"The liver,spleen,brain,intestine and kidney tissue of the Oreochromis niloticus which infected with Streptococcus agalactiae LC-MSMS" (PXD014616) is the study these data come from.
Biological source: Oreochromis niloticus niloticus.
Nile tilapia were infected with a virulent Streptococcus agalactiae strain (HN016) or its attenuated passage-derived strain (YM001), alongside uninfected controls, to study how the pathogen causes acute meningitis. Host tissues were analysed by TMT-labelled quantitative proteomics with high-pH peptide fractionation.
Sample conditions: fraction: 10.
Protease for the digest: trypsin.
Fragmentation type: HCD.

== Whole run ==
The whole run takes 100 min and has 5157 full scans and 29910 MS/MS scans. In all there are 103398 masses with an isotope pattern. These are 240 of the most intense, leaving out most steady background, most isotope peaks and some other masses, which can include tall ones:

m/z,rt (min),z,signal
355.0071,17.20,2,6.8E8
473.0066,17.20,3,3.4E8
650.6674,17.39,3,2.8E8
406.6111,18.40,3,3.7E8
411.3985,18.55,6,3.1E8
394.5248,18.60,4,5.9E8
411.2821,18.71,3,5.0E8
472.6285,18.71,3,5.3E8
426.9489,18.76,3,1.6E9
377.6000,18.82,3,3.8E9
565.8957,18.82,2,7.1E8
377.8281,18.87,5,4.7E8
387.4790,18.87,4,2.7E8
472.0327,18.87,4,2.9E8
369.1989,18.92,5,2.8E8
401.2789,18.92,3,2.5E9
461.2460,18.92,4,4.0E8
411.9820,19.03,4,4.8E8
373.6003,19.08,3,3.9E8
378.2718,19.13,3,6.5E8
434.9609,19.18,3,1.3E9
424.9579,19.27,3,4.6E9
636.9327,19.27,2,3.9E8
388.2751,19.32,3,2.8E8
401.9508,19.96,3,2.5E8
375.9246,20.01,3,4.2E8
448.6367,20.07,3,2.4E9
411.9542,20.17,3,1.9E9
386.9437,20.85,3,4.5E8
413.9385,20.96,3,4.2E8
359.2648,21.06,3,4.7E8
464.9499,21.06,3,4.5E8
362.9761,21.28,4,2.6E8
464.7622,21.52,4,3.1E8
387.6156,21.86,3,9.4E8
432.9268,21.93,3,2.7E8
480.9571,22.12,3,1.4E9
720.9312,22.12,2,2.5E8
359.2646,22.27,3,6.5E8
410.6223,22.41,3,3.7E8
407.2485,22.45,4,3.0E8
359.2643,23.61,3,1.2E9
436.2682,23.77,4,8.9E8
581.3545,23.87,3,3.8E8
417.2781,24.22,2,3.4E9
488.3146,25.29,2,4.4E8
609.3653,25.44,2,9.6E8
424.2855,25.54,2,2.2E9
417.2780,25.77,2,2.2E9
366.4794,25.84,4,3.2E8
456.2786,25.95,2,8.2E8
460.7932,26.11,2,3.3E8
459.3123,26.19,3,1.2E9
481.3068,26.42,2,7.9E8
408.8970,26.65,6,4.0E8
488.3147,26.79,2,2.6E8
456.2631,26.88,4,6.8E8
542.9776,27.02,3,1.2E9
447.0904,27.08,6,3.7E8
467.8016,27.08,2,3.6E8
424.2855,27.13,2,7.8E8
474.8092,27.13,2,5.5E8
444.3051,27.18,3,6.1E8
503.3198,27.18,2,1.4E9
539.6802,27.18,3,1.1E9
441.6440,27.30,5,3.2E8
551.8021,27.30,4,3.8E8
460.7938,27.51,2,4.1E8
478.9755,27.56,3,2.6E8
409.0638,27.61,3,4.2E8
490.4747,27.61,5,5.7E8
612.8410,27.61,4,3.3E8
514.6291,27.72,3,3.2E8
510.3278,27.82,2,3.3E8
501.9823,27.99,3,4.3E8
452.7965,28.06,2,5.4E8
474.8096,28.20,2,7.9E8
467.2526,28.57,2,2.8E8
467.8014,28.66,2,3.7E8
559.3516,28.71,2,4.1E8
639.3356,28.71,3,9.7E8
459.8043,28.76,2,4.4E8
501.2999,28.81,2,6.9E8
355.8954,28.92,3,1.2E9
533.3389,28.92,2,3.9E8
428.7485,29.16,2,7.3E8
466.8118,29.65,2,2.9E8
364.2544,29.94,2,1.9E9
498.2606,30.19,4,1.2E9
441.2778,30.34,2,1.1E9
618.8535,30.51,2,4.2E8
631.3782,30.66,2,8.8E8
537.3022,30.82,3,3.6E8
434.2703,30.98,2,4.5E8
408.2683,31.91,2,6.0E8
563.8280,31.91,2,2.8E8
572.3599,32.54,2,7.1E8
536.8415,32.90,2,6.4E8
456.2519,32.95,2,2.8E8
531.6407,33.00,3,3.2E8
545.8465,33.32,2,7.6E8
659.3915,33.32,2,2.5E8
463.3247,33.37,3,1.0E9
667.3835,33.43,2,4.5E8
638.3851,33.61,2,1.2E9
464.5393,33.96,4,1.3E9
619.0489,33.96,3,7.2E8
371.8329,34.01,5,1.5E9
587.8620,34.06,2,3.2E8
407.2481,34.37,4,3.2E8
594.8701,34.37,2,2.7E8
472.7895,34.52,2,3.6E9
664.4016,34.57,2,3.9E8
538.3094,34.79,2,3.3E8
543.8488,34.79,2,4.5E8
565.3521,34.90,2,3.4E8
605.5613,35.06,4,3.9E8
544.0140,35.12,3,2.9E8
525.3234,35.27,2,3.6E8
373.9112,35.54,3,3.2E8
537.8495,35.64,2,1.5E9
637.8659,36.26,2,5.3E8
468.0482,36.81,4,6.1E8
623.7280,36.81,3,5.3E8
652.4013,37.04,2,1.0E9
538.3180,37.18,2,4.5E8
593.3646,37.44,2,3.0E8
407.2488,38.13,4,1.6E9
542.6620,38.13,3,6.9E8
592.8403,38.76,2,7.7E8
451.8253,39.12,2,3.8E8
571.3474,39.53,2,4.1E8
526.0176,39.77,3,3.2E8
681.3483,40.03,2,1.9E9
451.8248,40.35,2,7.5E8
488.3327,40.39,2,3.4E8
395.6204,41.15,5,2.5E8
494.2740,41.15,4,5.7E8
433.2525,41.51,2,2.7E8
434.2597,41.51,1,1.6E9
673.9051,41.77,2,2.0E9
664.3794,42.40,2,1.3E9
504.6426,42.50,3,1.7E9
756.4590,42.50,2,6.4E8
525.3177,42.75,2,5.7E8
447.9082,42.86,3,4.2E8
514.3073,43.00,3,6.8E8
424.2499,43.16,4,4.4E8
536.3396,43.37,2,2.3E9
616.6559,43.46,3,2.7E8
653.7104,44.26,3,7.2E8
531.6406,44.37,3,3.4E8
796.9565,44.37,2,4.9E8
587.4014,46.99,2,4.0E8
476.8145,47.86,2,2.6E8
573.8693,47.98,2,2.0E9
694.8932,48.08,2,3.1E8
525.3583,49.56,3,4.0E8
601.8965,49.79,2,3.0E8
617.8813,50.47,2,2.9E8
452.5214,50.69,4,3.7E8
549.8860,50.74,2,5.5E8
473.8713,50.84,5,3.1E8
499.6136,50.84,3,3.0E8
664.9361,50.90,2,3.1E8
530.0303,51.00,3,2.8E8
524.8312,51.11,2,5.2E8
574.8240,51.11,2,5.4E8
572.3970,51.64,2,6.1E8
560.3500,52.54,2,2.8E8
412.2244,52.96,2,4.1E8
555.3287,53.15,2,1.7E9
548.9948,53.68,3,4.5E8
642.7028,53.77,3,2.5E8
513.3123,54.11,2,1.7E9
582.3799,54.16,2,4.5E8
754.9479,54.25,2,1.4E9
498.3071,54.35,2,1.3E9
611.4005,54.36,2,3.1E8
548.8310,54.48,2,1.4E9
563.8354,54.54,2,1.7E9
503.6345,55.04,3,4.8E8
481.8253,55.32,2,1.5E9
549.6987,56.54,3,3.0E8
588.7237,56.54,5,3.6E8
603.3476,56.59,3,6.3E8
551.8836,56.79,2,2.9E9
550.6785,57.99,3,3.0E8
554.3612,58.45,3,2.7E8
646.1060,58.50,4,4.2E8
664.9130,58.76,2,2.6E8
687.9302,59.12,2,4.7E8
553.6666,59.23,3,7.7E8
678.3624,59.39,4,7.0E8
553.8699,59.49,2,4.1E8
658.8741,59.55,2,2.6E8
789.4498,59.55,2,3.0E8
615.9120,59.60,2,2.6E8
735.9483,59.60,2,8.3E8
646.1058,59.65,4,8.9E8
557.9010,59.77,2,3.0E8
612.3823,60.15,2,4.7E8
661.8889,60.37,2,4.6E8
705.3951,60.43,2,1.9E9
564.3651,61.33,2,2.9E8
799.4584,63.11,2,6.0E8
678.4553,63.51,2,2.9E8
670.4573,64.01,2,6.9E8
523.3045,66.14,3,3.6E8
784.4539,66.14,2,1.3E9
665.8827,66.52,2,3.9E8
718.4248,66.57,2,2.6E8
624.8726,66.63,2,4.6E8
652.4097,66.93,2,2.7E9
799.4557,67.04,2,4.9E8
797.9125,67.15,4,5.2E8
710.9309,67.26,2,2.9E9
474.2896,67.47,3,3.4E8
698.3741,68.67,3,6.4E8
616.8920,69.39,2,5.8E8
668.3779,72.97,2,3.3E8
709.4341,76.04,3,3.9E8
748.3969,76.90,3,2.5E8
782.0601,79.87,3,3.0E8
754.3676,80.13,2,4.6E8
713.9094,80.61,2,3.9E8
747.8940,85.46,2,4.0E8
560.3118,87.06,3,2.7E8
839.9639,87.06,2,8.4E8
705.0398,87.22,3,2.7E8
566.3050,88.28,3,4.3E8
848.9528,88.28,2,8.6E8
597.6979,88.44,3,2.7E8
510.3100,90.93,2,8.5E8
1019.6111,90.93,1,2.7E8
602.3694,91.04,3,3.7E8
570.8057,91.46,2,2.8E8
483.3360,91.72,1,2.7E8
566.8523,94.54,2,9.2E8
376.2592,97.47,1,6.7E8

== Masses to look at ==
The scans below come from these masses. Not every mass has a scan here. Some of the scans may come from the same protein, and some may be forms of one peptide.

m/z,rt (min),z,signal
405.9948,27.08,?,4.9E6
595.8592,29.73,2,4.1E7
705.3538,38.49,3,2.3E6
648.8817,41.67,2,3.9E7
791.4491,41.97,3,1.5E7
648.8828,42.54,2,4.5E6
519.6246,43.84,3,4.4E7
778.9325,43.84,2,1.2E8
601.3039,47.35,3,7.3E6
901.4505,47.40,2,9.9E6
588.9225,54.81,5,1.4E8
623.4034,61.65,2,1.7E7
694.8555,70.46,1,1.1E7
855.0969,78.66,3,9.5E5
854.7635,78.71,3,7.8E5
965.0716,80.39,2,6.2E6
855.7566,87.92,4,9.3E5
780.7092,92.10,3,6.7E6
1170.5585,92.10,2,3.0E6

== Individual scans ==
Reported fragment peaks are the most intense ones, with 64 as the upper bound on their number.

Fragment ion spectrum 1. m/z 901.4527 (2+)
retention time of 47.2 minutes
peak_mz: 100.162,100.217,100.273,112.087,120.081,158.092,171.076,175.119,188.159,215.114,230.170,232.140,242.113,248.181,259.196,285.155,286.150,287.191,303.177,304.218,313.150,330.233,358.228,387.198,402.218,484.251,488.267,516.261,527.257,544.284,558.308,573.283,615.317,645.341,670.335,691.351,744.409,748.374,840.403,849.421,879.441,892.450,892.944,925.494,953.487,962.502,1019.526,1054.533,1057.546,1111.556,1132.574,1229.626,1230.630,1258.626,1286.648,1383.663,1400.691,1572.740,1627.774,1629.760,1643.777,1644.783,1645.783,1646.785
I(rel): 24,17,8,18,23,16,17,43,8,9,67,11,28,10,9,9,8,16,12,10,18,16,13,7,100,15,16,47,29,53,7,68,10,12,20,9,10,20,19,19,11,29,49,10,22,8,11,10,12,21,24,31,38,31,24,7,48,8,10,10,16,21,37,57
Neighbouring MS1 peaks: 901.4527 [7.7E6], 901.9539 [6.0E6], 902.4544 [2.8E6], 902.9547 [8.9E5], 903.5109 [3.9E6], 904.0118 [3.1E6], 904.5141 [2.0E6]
Explained peaks:
  402.218 b2
  573.283 b4
  230.170 tag ion
  544.284 y6
  892.944 p-17^2
  1400.691 y15
  516.261 b3
  175.119 y1
  1230.630 a11
  1258.626 b11
  1229.626 y13
  892.450 p-18^2
  527.257 y6-17
  242.113 int P(+15.99)GA
  1286.648 y14
  1132.574 y12
  120.081 Imm-F
  953.487 b8
  1111.556 b10
  748.374 y8
  670.335 b5
  849.421 y9
  840.403 b7
  112.087 Imm-R-17
  313.150 int P(+15.99)GAA
  171.076 int P(+15.99)G
  158.092 y1-17
  488.267 a3
  287.191 b1
  303.177 y3
  1019.526 y11
  232.140 y2
  615.317 y13^2
  925.494 a8
  1054.533 b9
  691.351 y7
  215.114 y2-17
  259.196 a1
  962.502 y10
  286.150 y3-17
  1383.663 y15-17
Suggested sequence: (+229.16)-GDNGPP(+15.99)GLTGFP(+15.99)GAAGR
Estimated probability: 0.75
Runners-up: none in contention
Source protein: Collagen type I alpha 2 (COL1A2, G9M6I6), if the peptide is right

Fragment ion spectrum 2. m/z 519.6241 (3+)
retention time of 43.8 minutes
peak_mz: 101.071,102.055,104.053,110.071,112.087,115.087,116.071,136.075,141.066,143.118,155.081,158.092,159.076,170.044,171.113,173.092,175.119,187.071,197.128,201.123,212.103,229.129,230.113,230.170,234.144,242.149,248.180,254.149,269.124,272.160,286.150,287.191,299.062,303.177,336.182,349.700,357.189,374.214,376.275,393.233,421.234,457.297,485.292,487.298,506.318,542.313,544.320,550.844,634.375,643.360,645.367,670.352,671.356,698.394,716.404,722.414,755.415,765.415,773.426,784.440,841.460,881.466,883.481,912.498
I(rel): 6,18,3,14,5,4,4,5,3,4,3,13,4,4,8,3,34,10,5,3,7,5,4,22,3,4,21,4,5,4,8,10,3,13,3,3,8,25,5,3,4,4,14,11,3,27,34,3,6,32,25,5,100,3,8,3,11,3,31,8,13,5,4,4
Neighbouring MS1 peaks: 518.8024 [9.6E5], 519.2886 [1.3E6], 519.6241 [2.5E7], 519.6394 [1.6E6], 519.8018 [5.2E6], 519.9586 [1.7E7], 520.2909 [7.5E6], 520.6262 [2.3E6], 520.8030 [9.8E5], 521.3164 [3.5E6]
Explained peaks:
  671.356 b5
  544.320 y6
  175.119 y1
  643.360 a5
  773.426 y9
  542.313 b4
  645.367 y7
  374.214 y4
  230.170 tag ion
  102.055 Imm-E
  485.292 b3
  303.177 y3
  841.460 b7
  158.092 y1-17
  487.298 y5
  755.415 y9-18
  287.191 b1
  187.071 int GE
  784.440 b6
  286.150 y3-17
  171.113 int IG
  716.404 y8
  357.189 y4-17
  212.103 int GAT-18
  112.087 Imm-R-17
  229.129 y2-17
  254.149 int TGL-18
  143.118 int IG-28
  230.113 int GAT
  242.149 int IGA
  272.160 int TGL
  159.076 int TG
  912.498 b8
  457.297 a3
  349.700 y8-18^2
  173.092 int AT
  155.081 int AT-18
  698.394 y8-18
  141.066 int TG-18
Suggested sequence: (+229.16)-GPTGEIGATGLAGAR
Estimated probability: 0.99
Runners-up: none in contention
Source protein: Collagen type I alpha 2 (COL1A2, G9M6I6)

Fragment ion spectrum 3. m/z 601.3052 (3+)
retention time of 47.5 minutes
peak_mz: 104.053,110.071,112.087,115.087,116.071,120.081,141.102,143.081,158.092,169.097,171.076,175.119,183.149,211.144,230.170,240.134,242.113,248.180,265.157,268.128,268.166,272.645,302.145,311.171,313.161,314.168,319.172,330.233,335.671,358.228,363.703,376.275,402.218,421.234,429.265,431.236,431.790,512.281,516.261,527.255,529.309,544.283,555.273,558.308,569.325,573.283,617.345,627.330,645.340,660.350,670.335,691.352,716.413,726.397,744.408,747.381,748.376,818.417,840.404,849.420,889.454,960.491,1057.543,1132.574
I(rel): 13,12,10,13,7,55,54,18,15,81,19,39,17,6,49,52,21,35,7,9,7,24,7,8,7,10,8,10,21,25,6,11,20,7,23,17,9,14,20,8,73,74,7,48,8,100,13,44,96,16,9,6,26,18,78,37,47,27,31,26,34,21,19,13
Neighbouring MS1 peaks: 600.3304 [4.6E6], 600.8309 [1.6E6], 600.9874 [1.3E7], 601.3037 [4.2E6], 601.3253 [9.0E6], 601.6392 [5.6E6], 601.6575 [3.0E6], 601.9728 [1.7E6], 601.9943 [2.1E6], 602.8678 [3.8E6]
Explained peaks:
  573.283 b4
  544.283 y6
  120.081 Imm-F
  230.170 tag ion
  748.376 y8
  175.119 y1
  840.404 b7
  849.420 y9
  272.645 y6^2
  242.113 int P(+15.99)GA
  402.218 b2
  516.261 b3
  431.236 y5
  158.092 y1-17
  1132.574 y12
  112.087 Imm-R-17
  268.128 int GPP(+15.99)
  670.335 b5
  527.255 y6-17
  555.273 b4-18
  691.352 y7
Suggested sequence: (+229.16)-GDNGPP(+15.99)GLTGFP(+15.99)GAAGR
Estimated probability: 0.75
Runners-up: none in contention
Source protein: Collagen type I alpha 2 (COL1A2, G9M6I6), if the peptide is right

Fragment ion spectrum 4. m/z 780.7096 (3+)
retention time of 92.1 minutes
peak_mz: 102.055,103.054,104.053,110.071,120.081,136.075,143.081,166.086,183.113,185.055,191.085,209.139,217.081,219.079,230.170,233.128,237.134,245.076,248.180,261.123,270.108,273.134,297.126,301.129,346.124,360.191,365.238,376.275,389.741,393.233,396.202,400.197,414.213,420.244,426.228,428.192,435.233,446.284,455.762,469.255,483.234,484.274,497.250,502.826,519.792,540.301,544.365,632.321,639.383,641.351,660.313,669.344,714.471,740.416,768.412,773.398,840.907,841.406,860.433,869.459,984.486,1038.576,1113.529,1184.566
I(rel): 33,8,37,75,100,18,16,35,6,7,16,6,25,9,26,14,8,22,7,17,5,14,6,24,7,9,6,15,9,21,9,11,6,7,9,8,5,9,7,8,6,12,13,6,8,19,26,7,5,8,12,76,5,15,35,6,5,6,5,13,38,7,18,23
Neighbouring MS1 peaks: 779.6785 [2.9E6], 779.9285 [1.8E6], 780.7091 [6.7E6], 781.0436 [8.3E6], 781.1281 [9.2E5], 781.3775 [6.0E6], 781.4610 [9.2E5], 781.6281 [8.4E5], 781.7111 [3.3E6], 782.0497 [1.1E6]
Explained peaks:
  120.081 Imm-F
  669.344 b3
  110.071 Imm-H
  984.486 b6
  104.053 Imm-M
  166.086 y1
  768.412 b4
  102.055 Imm-E
  230.170 tag ion
  217.081 int TD
  301.129 int HY
  1184.566 b8
  245.076 int DE
  393.233 b1
  540.301 b2
  1113.529 b7
  136.075 Imm-Y
  261.123 int PY
  191.085 int SM-28
  740.416 a4
  233.128 int PY-28
  273.134 int HY-28
  869.459 b5
  497.250 int PYVH
  660.313 int PYVHY
  400.197 int YVH
  360.191 int PYV
  219.079 int SM
  641.351 a3
  237.134 int VH
  346.124 int TDE
  297.126 y2
  773.398 int PYVHYL
  209.139 int VH-28
  414.213 int HYL
  365.238 a1
  841.406 b12^2 M+1
  840.907 b12^2
Suggested sequence: (+229.16)-YFEVTDEAPYVHYLSMF
Estimated probability: 0.99
Runners-up: none in contention
Source protein: Coronin (CORO1A, A0A669B4B6)

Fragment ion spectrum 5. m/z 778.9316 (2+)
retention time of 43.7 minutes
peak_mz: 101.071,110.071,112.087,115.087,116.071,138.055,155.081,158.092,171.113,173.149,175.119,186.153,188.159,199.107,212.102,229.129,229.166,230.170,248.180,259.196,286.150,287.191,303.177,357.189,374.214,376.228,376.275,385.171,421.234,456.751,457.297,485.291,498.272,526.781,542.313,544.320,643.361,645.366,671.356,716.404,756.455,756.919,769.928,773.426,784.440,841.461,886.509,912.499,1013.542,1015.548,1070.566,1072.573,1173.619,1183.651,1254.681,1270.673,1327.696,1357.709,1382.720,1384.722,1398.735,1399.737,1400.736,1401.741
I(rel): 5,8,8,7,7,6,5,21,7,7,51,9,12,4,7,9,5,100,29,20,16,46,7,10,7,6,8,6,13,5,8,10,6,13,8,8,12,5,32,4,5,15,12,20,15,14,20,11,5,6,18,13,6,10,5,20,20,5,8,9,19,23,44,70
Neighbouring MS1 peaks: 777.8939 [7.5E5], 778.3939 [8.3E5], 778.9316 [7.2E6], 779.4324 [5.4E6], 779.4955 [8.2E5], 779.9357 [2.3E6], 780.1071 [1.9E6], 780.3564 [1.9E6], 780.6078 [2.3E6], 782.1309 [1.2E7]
The same neutral mass as scan 2, in a different charge state and at about the same time. Shared peaks include scan 2's b8, y1, y3, y4, y6, y7, y8 and y9.
Explained peaks:
  230.170 tag ion
  175.119 y1
  287.191 b1
  671.356 b5
  158.092 y1-17
  886.509 y10
  1270.673 y14
  259.196 a1
  773.426 y9
  1070.566 b10
  286.150 y3-17
  784.440 b6
  841.461 b7
  1072.573 y12
  643.361 a5
  769.928 p-18^2
  912.499 b8
  1183.651 b11
  357.189 y4-17
  485.291 b3
  229.129 y2-17
  544.320 y6
  457.297 a3
  542.313 b4
  112.087 Imm-R-17
  171.113 int IG
  303.177 y3
  374.214 y4
  385.171 int PTGE
  1173.619 y13
  1015.548 y11
  1254.681 b12
  645.366 y7
  1013.542 b9
  716.404 y8
  199.107 int PT
Suggested sequence: (+229.16)-GPTGEIGATGLAGAR
Estimated probability: 0.99
Runners-up: none in contention
Source protein: Collagen type I alpha 2 (COL1A2, G9M6I6)

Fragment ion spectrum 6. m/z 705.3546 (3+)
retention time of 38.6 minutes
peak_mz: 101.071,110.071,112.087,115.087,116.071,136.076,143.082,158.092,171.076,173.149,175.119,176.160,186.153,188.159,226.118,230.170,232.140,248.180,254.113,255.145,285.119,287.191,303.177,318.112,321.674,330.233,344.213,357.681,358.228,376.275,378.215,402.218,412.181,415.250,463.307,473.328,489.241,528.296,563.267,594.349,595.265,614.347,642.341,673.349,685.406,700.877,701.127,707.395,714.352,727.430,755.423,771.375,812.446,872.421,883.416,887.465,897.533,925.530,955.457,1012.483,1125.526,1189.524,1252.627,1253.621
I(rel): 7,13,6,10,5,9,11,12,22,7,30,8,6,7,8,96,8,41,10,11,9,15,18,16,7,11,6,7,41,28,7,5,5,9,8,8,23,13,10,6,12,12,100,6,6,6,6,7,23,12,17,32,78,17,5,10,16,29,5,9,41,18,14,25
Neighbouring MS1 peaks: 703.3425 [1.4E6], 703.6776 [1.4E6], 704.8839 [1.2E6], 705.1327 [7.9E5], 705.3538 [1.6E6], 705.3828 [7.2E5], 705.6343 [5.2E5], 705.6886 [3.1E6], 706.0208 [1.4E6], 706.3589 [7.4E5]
Explained peaks:
  642.341 b5
  230.170 tag ion
  812.446 b7
  358.228 b2
  1125.526 y12-64
  771.375 y8
  175.119 y1
  925.530 b8
  489.241 y5
  714.352 y7
  171.076 int P(+15.99)G
  303.177 y3
  1189.524 y12
  755.423 b6
  872.421 y9
  318.112 int P(+15.99)GM(+15.99)
  897.533 a8
  287.191 b1
  528.296 b4
  158.092 y1-17
  614.347 a5
  727.430 a6
  595.265 y12^2
  330.233 a2
  143.082 int P(+15.99)G-28
  563.267 y12-64^2
  1012.483 y11-64
  285.119 int P(+15.99)GN
  226.118 int PQ
  232.140 y2
  101.071 Imm-Q
  357.681 y7^2
  112.087 Imm-R-17
  412.181 int PQGE
  955.457 y10-64
Suggested sequence: (+229.16)-GAP(+15.99)GNIGLP(+15.99)GM(+15.99)TGPQGEAGR
Estimated probability: 0.75
Runners-up: none in contention
Source protein: Collagen type I alpha 2 (COL1A2, G9M6I6), if the peptide is right

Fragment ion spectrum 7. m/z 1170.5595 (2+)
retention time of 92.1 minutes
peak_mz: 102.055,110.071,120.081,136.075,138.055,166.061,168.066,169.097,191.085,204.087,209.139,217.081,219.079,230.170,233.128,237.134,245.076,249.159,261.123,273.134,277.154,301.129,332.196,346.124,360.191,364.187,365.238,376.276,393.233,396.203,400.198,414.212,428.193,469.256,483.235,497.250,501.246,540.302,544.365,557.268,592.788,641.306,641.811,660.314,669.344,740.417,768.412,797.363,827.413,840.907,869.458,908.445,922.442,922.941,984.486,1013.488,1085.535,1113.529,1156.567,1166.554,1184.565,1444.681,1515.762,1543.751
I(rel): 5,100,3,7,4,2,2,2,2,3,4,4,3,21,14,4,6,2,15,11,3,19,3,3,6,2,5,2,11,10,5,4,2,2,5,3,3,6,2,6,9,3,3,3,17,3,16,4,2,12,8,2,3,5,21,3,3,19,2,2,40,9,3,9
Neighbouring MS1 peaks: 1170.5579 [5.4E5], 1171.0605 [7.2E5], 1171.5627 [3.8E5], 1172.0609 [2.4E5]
The same neutral mass as scan 4, in a different charge state and at about the same time. Shared peaks include that scan's b2, b3, b4, b5, b6, b7, b8 and b12^2.
Explained peaks:
  110.071 Imm-H
  1184.565 b8
  230.170 tag ion
  984.486 b6
  1113.529 b7
  301.129 int HY
  669.344 b3
  768.412 b4
  261.123 int PY
  233.128 int PY-28
  840.907 b12^2
  273.134 int HY-28
  393.233 b1
  1444.681 b10
  1543.751 b11
  869.458 b5
  136.075 Imm-Y
  245.076 int DE
  540.302 b2
  360.191 int PYV
  400.198 int YVH
  922.941 b13^2 M+1
  365.238 a1
  102.055 Imm-E
  237.134 int VH
  797.363 y6
  414.212 int HYL
  209.139 int VH-28
  217.081 int TD
  346.124 int TDE
  660.314 int PYVHY
  120.081 Imm-F
  1085.535 a7
  219.079 int SM
  740.417 a4
  501.246 int HYLS
  922.442 b13^2
  1013.488 b15-18^2
  277.154 int YL
  497.250 int PYVH
  1515.762 a11
  364.187 int YLS
  1166.554 b8-18
  1156.567 a8
  191.085 int SM-28
  169.097 int AP
  249.159 int YL-28
Suggested sequence: (+229.16)-YFEVTDEAPYVHYLSMF
Estimated probability: 0.99
Runners-up: none in contention
Source protein: Coronin (CORO1A, A0A669B4B6)

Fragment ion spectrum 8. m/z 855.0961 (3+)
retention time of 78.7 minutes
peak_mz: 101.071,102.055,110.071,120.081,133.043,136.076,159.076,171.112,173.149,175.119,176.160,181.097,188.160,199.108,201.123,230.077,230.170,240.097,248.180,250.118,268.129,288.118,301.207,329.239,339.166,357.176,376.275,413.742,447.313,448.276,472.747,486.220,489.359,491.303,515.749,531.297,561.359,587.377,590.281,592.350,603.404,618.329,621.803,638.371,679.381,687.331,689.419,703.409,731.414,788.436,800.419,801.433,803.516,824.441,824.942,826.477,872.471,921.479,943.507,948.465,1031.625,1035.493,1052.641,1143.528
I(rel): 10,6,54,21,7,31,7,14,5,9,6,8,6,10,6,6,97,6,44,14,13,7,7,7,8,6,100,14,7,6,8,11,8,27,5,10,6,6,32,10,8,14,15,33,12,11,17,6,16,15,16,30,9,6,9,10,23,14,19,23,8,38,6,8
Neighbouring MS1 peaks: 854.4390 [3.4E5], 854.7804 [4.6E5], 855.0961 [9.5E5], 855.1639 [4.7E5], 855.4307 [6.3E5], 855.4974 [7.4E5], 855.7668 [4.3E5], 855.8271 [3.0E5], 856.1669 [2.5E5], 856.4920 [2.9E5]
Explained peaks:
  376.275 y1
  230.170 tag ion
  1035.493 b8
  638.371 y3
  136.076 Imm-Y
  801.433 y4
  491.303 y2
  948.465 b7
  872.471 y5
  120.081 Imm-F
  943.507 y6
  731.414 b5
  788.436 b6
  618.329 b4
  486.220 int PTSAE
  531.297 b3
  133.043 Imm-C(cam)
  329.239 b1
  288.118 int SAE
  102.055 Imm-E
  357.176 int PTSA
Suggested sequence: (+229.16)-VSDSLGC(+57.02)SPTSAEVAAYFDK(+229.16) selected as M+1
Estimated probability: 0.99
Runners-up: none in contention
Source protein: Kynureninase (KYNU, A0A669BMG9)

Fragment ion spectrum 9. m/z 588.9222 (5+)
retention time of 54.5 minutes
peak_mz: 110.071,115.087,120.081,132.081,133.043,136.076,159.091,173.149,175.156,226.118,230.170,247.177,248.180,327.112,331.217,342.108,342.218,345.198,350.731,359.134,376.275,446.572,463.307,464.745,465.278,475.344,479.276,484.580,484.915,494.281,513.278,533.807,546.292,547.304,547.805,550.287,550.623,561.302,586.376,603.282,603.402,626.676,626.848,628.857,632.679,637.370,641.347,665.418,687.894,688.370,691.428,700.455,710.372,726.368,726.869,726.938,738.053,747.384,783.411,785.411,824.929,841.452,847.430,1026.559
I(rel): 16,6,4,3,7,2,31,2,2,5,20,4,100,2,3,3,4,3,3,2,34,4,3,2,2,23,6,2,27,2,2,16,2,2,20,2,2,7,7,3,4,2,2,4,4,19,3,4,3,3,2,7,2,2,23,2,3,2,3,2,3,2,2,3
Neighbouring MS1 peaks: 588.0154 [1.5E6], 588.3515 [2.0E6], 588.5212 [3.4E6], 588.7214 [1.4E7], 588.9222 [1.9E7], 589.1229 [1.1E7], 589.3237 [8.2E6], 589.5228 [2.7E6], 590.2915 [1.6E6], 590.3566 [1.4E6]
Explained peaks: none made
Suggested sequence: none found

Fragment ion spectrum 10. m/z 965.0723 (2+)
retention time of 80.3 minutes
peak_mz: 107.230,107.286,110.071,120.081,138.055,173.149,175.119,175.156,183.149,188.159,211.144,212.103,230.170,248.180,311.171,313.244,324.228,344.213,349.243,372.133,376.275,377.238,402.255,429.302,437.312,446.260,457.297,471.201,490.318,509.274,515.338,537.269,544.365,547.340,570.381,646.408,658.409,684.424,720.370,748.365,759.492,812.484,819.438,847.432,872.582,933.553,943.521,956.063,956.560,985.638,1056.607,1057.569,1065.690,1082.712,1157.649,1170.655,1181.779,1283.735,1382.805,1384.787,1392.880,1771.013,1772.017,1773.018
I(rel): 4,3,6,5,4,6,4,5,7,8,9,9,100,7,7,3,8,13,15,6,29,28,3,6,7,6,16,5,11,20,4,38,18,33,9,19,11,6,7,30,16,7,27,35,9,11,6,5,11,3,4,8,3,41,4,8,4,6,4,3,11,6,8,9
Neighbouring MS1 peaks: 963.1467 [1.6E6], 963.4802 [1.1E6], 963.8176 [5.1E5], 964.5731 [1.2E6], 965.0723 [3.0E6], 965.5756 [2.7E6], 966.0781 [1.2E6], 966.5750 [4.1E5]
Explained peaks: none made
Suggested sequence: no reliable match

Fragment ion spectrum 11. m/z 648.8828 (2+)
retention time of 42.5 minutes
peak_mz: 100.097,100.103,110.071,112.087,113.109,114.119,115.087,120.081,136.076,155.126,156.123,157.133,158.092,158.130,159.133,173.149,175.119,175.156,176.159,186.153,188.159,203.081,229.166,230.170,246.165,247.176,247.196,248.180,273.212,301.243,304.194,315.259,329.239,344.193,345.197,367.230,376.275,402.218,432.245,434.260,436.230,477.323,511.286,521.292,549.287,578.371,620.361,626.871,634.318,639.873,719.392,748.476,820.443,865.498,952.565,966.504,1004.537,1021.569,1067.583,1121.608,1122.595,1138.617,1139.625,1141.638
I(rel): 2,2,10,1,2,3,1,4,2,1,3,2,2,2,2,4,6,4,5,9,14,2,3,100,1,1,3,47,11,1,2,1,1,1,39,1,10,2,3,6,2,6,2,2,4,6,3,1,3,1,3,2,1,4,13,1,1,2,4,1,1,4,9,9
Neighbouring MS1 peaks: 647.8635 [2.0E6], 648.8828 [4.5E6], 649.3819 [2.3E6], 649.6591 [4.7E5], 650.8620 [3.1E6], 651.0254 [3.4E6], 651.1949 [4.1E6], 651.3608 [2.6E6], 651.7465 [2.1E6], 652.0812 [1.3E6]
Explained peaks:
  230.170 tag ion
  345.197 b1
  952.565 y7
  376.275 y1
  578.371 y3
  477.323 y2
  549.287 b3
  120.081 Imm-F
  719.392 b5
  521.292 a3
  402.218 b2
  748.476 y5
  820.443 b6
  639.873 p-18^2
Suggested sequence: (+229.16)-DGFVATTK(+229.16)
Estimated probability: 0.99
Runners-up: none in contention
Source protein: Coronin (CORO1A, A0A669B4B6)

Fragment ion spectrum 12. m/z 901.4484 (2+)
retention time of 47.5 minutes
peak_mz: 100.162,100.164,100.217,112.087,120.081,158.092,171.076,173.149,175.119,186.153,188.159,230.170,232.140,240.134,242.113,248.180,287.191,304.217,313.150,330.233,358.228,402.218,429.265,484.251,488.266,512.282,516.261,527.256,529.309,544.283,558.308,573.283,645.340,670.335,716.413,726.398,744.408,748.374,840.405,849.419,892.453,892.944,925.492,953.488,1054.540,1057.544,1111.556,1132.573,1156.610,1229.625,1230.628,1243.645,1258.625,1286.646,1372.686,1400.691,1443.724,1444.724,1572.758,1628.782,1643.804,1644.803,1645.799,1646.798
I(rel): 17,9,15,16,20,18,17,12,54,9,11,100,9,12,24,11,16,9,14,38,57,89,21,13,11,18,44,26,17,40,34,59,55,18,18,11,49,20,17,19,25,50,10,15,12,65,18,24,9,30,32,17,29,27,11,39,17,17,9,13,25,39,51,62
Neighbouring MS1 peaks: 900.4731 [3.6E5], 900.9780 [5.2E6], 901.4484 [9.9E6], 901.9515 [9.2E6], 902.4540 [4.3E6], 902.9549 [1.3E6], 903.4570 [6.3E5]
Explained peaks:
  230.170 tag ion
  402.218 b2
  573.283 b4
  175.119 y1
  892.944 p-17^2
  516.261 b3
  544.283 y6
  1400.691 y15
  1230.628 a11
  1229.625 y13
  1258.625 b11
  1286.646 y14
  527.256 y6-17
  892.453 p-18^2
  1132.573 y12
  242.113 int P(+15.99)GA
  120.081 Imm-F
  748.374 y8
  849.419 y9
  1111.556 b10
  158.092 y1-17
  670.335 b5
  840.405 b7
  171.076 int P(+15.99)G
  287.191 b1
  112.087 Imm-R-17
  953.488 b8
  313.150 int P(+15.99)GAA
  1054.540 b9
  488.266 a3
  925.492 a8
  232.140 y2
Suggested sequence: (+229.16)-GDNGPP(+15.99)GLTGFP(+15.99)GAAGR
Estimated probability: 0.75
Runners-up: none in contention
Source protein: Collagen type I alpha 2 (COL1A2, G9M6I6), if the peptide is right

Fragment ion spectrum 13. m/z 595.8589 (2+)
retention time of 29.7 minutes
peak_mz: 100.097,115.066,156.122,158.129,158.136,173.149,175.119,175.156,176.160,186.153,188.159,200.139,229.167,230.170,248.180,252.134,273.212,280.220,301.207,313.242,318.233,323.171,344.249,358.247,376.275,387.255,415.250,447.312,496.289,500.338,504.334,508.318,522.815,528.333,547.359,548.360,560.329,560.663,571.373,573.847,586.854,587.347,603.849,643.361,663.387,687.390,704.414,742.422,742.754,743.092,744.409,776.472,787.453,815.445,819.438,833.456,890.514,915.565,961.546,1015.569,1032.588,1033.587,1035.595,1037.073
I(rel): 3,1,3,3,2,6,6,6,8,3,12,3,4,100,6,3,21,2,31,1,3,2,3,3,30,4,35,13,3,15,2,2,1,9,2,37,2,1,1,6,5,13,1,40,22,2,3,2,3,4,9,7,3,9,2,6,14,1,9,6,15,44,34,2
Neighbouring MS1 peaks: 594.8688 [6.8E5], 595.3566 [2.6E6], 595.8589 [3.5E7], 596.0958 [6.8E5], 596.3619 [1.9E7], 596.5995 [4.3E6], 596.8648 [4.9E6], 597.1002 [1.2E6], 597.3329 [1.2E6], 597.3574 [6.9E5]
Explained peaks:
  230.170 tag ion
  643.361 b4
  548.360 y3
  415.250 b2
  301.207 b1
  376.275 y1
  663.387 y4
  273.212 a1
  500.338 a3
  890.514 y6
  587.347 p-17^2
  447.312 y2
  528.333 b3
  815.445 b6
  744.409 b5
  776.472 y5
  586.854 p-18^2
  387.255 a2
  787.453 a6
Suggested sequence: (+229.16)-ANIDTAK(+229.16)
Estimated probability: 0.99
Runners-up: none in contention
Source protein: Class I histocompatibility antigen, F10 alpha chain (LOC100698385, A0A669EDF1)

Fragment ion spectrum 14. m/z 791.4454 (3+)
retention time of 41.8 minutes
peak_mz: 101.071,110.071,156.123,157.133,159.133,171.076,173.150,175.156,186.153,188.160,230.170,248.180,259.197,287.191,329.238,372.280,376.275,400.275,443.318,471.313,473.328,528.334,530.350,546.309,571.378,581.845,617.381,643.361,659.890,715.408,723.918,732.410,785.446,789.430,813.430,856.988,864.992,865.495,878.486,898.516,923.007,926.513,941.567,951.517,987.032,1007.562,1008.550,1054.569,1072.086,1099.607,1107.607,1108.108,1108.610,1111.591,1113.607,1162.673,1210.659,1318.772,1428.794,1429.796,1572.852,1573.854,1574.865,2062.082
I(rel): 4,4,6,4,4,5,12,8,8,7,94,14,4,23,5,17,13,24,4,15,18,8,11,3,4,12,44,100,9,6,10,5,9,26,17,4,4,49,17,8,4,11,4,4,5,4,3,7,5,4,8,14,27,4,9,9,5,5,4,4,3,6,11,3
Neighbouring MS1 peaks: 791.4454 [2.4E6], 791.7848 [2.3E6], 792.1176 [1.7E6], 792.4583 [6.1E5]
Explained peaks: none made
Suggested sequence: no reliable match

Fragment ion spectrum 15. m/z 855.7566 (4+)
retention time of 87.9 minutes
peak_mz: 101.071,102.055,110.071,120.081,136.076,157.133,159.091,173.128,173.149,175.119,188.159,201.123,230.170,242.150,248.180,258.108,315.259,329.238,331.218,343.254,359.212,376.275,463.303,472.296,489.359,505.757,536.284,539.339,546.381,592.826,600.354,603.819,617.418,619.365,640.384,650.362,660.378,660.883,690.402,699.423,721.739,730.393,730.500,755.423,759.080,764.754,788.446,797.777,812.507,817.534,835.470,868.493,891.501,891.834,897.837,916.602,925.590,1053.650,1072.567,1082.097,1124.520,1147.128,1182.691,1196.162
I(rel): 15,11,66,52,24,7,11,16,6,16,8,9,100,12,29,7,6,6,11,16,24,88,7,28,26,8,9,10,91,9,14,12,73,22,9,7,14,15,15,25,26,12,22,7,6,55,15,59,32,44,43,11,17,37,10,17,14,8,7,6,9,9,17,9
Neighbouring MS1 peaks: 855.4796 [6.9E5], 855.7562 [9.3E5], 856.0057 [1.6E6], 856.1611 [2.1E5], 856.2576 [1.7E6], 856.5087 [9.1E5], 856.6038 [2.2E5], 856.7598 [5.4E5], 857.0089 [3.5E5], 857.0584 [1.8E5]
Explained peaks:
  230.170 tag ion
  546.381 y3
  376.275 y1
  617.418 y4
  110.071 Imm-H
  797.777 b16^3
  764.754 b15^3
  817.534 y6
  835.470 b17^3
  812.507 b5
  721.739 b14^3
  489.359 y2
  699.423 b4
  730.500 y5
  1182.691 b8
  916.602 y7
  343.254 b1
  173.128 int SL-28
  660.883 b9^2 M+1
  101.071 Imm-Q
  660.378 b9^2
  600.354 b3
  925.590 b6
  242.150 int LQ
  102.055 Imm-E
  868.493 b18^3
  201.123 int SL
  640.384 b12^3
  1196.162 b16^2
  1053.650 b7
  258.108 int QE
  1082.097 b14^2
  315.259 a1
Suggested sequence: (+229.16)-IQEVILQEHLEK(+229.16)EDEVLVSLAGLK(+229.16)
Estimated probability: 0.98
Runners-up: none in contention
Source protein: TBC1 domain family member 5 (TBC1D5, I3JA43)

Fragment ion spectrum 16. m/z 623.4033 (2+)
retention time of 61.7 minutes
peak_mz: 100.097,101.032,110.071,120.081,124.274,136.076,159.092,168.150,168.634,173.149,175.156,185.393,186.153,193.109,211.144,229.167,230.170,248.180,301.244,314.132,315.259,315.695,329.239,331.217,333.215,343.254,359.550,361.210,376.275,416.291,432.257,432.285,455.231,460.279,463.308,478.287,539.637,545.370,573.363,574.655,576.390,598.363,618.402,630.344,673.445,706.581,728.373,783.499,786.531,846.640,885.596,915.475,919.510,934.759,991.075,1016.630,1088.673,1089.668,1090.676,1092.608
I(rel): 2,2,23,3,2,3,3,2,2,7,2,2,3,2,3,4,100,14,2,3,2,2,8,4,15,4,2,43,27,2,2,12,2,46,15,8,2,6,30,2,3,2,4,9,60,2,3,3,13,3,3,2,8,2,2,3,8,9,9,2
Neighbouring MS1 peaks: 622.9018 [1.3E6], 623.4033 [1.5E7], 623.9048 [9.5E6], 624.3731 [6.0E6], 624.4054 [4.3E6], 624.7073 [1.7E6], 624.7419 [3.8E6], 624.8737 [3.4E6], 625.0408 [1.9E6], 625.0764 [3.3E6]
Explained peaks:
  230.170 tag ion
  673.445 y4
  460.279 b2
  361.210 b1
  573.363 b3
  376.275 y1
  463.308 y2
  333.215 a1
  786.531 y5
  432.285 a2
  545.370 a3
  576.390 y3
  211.144 int LP
  885.596 y6
  783.499 b5
Suggested sequence: (+229.16)-MVLPLSK(+229.16)
Estimated probability: 0.99
Runners-up: none in contention
Source protein: Coronin (CORO1A, A0A669B4B6)

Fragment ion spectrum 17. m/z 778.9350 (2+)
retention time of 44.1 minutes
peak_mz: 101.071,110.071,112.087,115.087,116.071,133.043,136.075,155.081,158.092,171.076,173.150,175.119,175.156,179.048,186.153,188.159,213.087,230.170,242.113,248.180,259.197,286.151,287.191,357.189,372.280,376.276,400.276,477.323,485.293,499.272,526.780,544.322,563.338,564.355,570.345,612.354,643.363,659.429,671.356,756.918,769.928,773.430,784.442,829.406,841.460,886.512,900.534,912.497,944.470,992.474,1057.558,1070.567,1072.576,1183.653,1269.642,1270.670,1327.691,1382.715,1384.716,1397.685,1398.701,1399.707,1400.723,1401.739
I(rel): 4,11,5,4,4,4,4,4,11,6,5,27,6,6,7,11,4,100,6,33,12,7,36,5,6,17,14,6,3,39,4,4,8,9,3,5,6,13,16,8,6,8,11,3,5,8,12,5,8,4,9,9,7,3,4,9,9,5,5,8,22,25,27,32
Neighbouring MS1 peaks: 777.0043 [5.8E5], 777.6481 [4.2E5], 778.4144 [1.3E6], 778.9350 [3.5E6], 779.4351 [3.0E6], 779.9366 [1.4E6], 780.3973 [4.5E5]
The same neutral mass as scan 2, in a different charge state and at about the same time. The peaks in common include scan 2's b3, b5, b6, b7, b8, y1, y6 and y9.
Explained peaks:
  230.170 tag ion
  499.272 y11-18^2
  287.191 b1
  175.119 y1
  671.356 b5
  259.197 a1
  784.442 b6
  158.092 y1-17
  1070.567 b10
  1270.670 y14
  886.512 y10
  773.430 y9
  1072.576 y12
  286.151 y3-17
  643.363 a5
  769.928 p-18^2
  912.497 b8
  112.087 Imm-R-17
  357.189 y4-17
  841.460 b7
  544.322 y6
  1183.653 b11
  485.293 b3
Suggested sequence: (+229.16)-GPTGEIGATGLAGAR
Estimated probability: 0.99
Runners-up: none in contention
Source protein: Collagen type I alpha 2 (COL1A2, G9M6I6)

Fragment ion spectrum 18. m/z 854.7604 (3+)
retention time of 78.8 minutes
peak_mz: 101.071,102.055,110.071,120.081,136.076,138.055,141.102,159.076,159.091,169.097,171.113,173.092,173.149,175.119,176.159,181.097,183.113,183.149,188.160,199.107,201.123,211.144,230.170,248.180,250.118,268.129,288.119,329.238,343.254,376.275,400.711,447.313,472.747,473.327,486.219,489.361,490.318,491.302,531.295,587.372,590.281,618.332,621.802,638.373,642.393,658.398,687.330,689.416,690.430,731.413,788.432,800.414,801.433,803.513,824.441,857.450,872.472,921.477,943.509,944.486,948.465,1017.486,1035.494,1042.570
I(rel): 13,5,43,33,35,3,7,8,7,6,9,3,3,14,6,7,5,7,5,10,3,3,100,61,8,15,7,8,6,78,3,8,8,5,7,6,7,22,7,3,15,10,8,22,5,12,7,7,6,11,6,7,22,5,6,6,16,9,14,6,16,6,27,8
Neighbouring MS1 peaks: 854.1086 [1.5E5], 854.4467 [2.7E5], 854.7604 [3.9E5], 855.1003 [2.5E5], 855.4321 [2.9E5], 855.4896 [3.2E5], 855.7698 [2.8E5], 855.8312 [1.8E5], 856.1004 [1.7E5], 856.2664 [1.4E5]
Explained peaks:
  230.170 tag ion
  376.275 y1
  136.076 Imm-Y
  120.081 Imm-F
  1035.494 b8
  801.433 y4
  638.373 y3
  491.302 y2
  948.465 b7
  872.472 y5
  943.509 y6
  731.413 b5
  618.332 b4
  329.238 b1
  1042.570 y7
  288.119 int SAE
  486.219 int PTSAE
  531.295 b3
  1017.486 b8-18
  788.432 b6
  102.055 Imm-E
Suggested sequence: (+229.16)-VSDSLGC(+57.02)SPTSAEVAAYFDK(+229.16)
Estimated probability: 0.99
Runners-up: none in contention
Source protein: Kynureninase (KYNU, A0A669BMG9)

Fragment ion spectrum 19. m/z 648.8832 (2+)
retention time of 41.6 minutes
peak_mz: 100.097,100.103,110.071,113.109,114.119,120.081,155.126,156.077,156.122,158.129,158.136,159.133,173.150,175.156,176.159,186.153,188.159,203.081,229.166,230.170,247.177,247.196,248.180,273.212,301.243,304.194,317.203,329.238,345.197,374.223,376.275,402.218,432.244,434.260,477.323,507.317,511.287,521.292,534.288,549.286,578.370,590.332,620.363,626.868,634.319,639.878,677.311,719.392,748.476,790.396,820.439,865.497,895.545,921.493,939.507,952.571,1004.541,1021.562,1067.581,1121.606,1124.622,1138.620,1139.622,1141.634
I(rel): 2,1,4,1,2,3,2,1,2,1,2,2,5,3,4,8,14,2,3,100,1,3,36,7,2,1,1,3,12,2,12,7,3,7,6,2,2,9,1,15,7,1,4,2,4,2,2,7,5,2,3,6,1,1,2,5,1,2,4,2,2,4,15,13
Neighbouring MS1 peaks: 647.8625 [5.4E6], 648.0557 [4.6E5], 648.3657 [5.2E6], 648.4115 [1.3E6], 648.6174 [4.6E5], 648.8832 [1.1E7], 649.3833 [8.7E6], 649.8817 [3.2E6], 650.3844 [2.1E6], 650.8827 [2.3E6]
Same precursor as scan 11. The peaks in common include that scan's b3, b5, b6, y1, y2, y3, y5 and y7.
Explained peaks:
  230.170 tag ion
  549.286 b3
  345.197 b1
  376.275 y1
  521.292 a3
  402.218 b2
  719.392 b5
  578.370 y3
  477.323 y2
  952.571 y7
  748.476 y5
  820.439 b6
  120.081 Imm-F
  639.878 p-18^2
  374.223 a2
  895.545 y6
  317.203 a1
  921.493 b7
Suggested sequence: (+229.16)-DGFVATTK(+229.16)
Estimated probability: 0.99
Runners-up: none in contention
Source protein: Coronin (CORO1A, A0A669B4B6)

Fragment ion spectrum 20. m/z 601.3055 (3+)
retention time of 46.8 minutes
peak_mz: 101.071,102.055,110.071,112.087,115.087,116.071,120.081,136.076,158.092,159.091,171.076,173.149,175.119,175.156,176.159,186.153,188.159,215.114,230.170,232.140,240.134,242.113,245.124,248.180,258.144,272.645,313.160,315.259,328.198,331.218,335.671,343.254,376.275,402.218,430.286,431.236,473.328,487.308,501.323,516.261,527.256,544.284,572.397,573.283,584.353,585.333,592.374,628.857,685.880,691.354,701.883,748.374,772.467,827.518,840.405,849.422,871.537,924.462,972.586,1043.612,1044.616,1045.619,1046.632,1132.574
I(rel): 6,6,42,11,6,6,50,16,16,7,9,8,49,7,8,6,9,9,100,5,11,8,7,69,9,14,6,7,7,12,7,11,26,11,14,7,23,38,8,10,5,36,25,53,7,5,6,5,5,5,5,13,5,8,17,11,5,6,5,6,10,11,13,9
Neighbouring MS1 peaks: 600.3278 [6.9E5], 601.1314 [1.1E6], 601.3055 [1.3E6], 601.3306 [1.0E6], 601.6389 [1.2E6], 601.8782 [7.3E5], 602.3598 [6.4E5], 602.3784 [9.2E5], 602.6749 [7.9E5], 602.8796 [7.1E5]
Explained peaks:
  230.170 tag ion
  573.283 b4
  120.081 Imm-F
  175.119 y1
  544.284 y6
  840.405 b7
  158.092 y1-17
  272.645 y6^2
  748.374 y8
  402.218 b2
  849.422 y9
  112.087 Imm-R-17
  516.261 b3
  215.114 y2-17
  1132.574 y12
  242.113 int P(+15.99)GA
  431.236 y5
  232.140 y2
  527.256 y6-17
  691.354 y7
Suggested sequence: (+229.16)-GDNGPP(+15.99)GLTGFP(+15.99)GAAGR
Estimated probability: 0.75
Runners-up: none in contention
Source protein: Collagen type I alpha 2 (COL1A2, G9M6I6), if the peptide is right

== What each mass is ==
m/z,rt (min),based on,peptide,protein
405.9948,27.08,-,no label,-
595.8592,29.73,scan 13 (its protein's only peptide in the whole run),(+229.16)-ANIDTAK(+229.16),"Class I histocompatibility antigen, F10 alpha chain (A0A669EDF1) (rests on one peptide)"
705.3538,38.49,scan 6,(+229.16)-GAP(+15.99)GNIGLP(+15.99)GM(+15.99)TGPQGEAGR (uncertain),"COL1A2, if the peptide is right"
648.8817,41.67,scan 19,(+229.16)-DGFVATTK(+229.16),CORO1A
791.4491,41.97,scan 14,no label,-
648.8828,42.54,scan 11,(+229.16)-DGFVATTK(+229.16),CORO1A
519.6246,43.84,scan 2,(+229.16)-GPTGEIGATGLAGAR,COL1A2
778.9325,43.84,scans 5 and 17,(+229.16)-GPTGEIGATGLAGAR,COL1A2
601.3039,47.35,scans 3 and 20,(+229.16)-GDNGPP(+15.99)GLTGFP(+15.99)GAAGR (uncertain),"COL1A2, if the peptide is right"
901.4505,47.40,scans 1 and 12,(+229.16)-GDNGPP(+15.99)GLTGFP(+15.99)GAAGR (uncertain),"COL1A2, if the peptide is right"
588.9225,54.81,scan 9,no label,-
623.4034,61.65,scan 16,(+229.16)-MVLPLSK(+229.16),CORO1A
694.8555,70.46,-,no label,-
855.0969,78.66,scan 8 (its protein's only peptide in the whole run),(+229.16)-VSDSLGC(+57.02)SPTSAEVAAYFDK(+229.16) selected as M+1,KYNU (rests on one peptide)
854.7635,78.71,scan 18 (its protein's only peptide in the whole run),(+229.16)-VSDSLGC(+57.02)SPTSAEVAAYFDK(+229.16),KYNU (rests on one peptide)
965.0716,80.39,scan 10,no label,-
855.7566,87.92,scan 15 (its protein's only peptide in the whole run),(+229.16)-IQEVILQEHLEK(+229.16)EDEVLVSLAGLK(+229.16),TBC1D5 (rests on one peptide)
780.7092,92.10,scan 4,(+229.16)-YFEVTDEAPYVHYLSMF,CORO1A
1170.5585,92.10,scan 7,(+229.16)-YFEVTDEAPYVHYLSMF,CORO1A

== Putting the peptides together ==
- Scans 4, 7, 11, 16 and 19: 3 peptides of Coronin (CORO1A, A0A669B4B6). These scans cover residues 95-101, 328-344 and 428-435 of its 481 residues.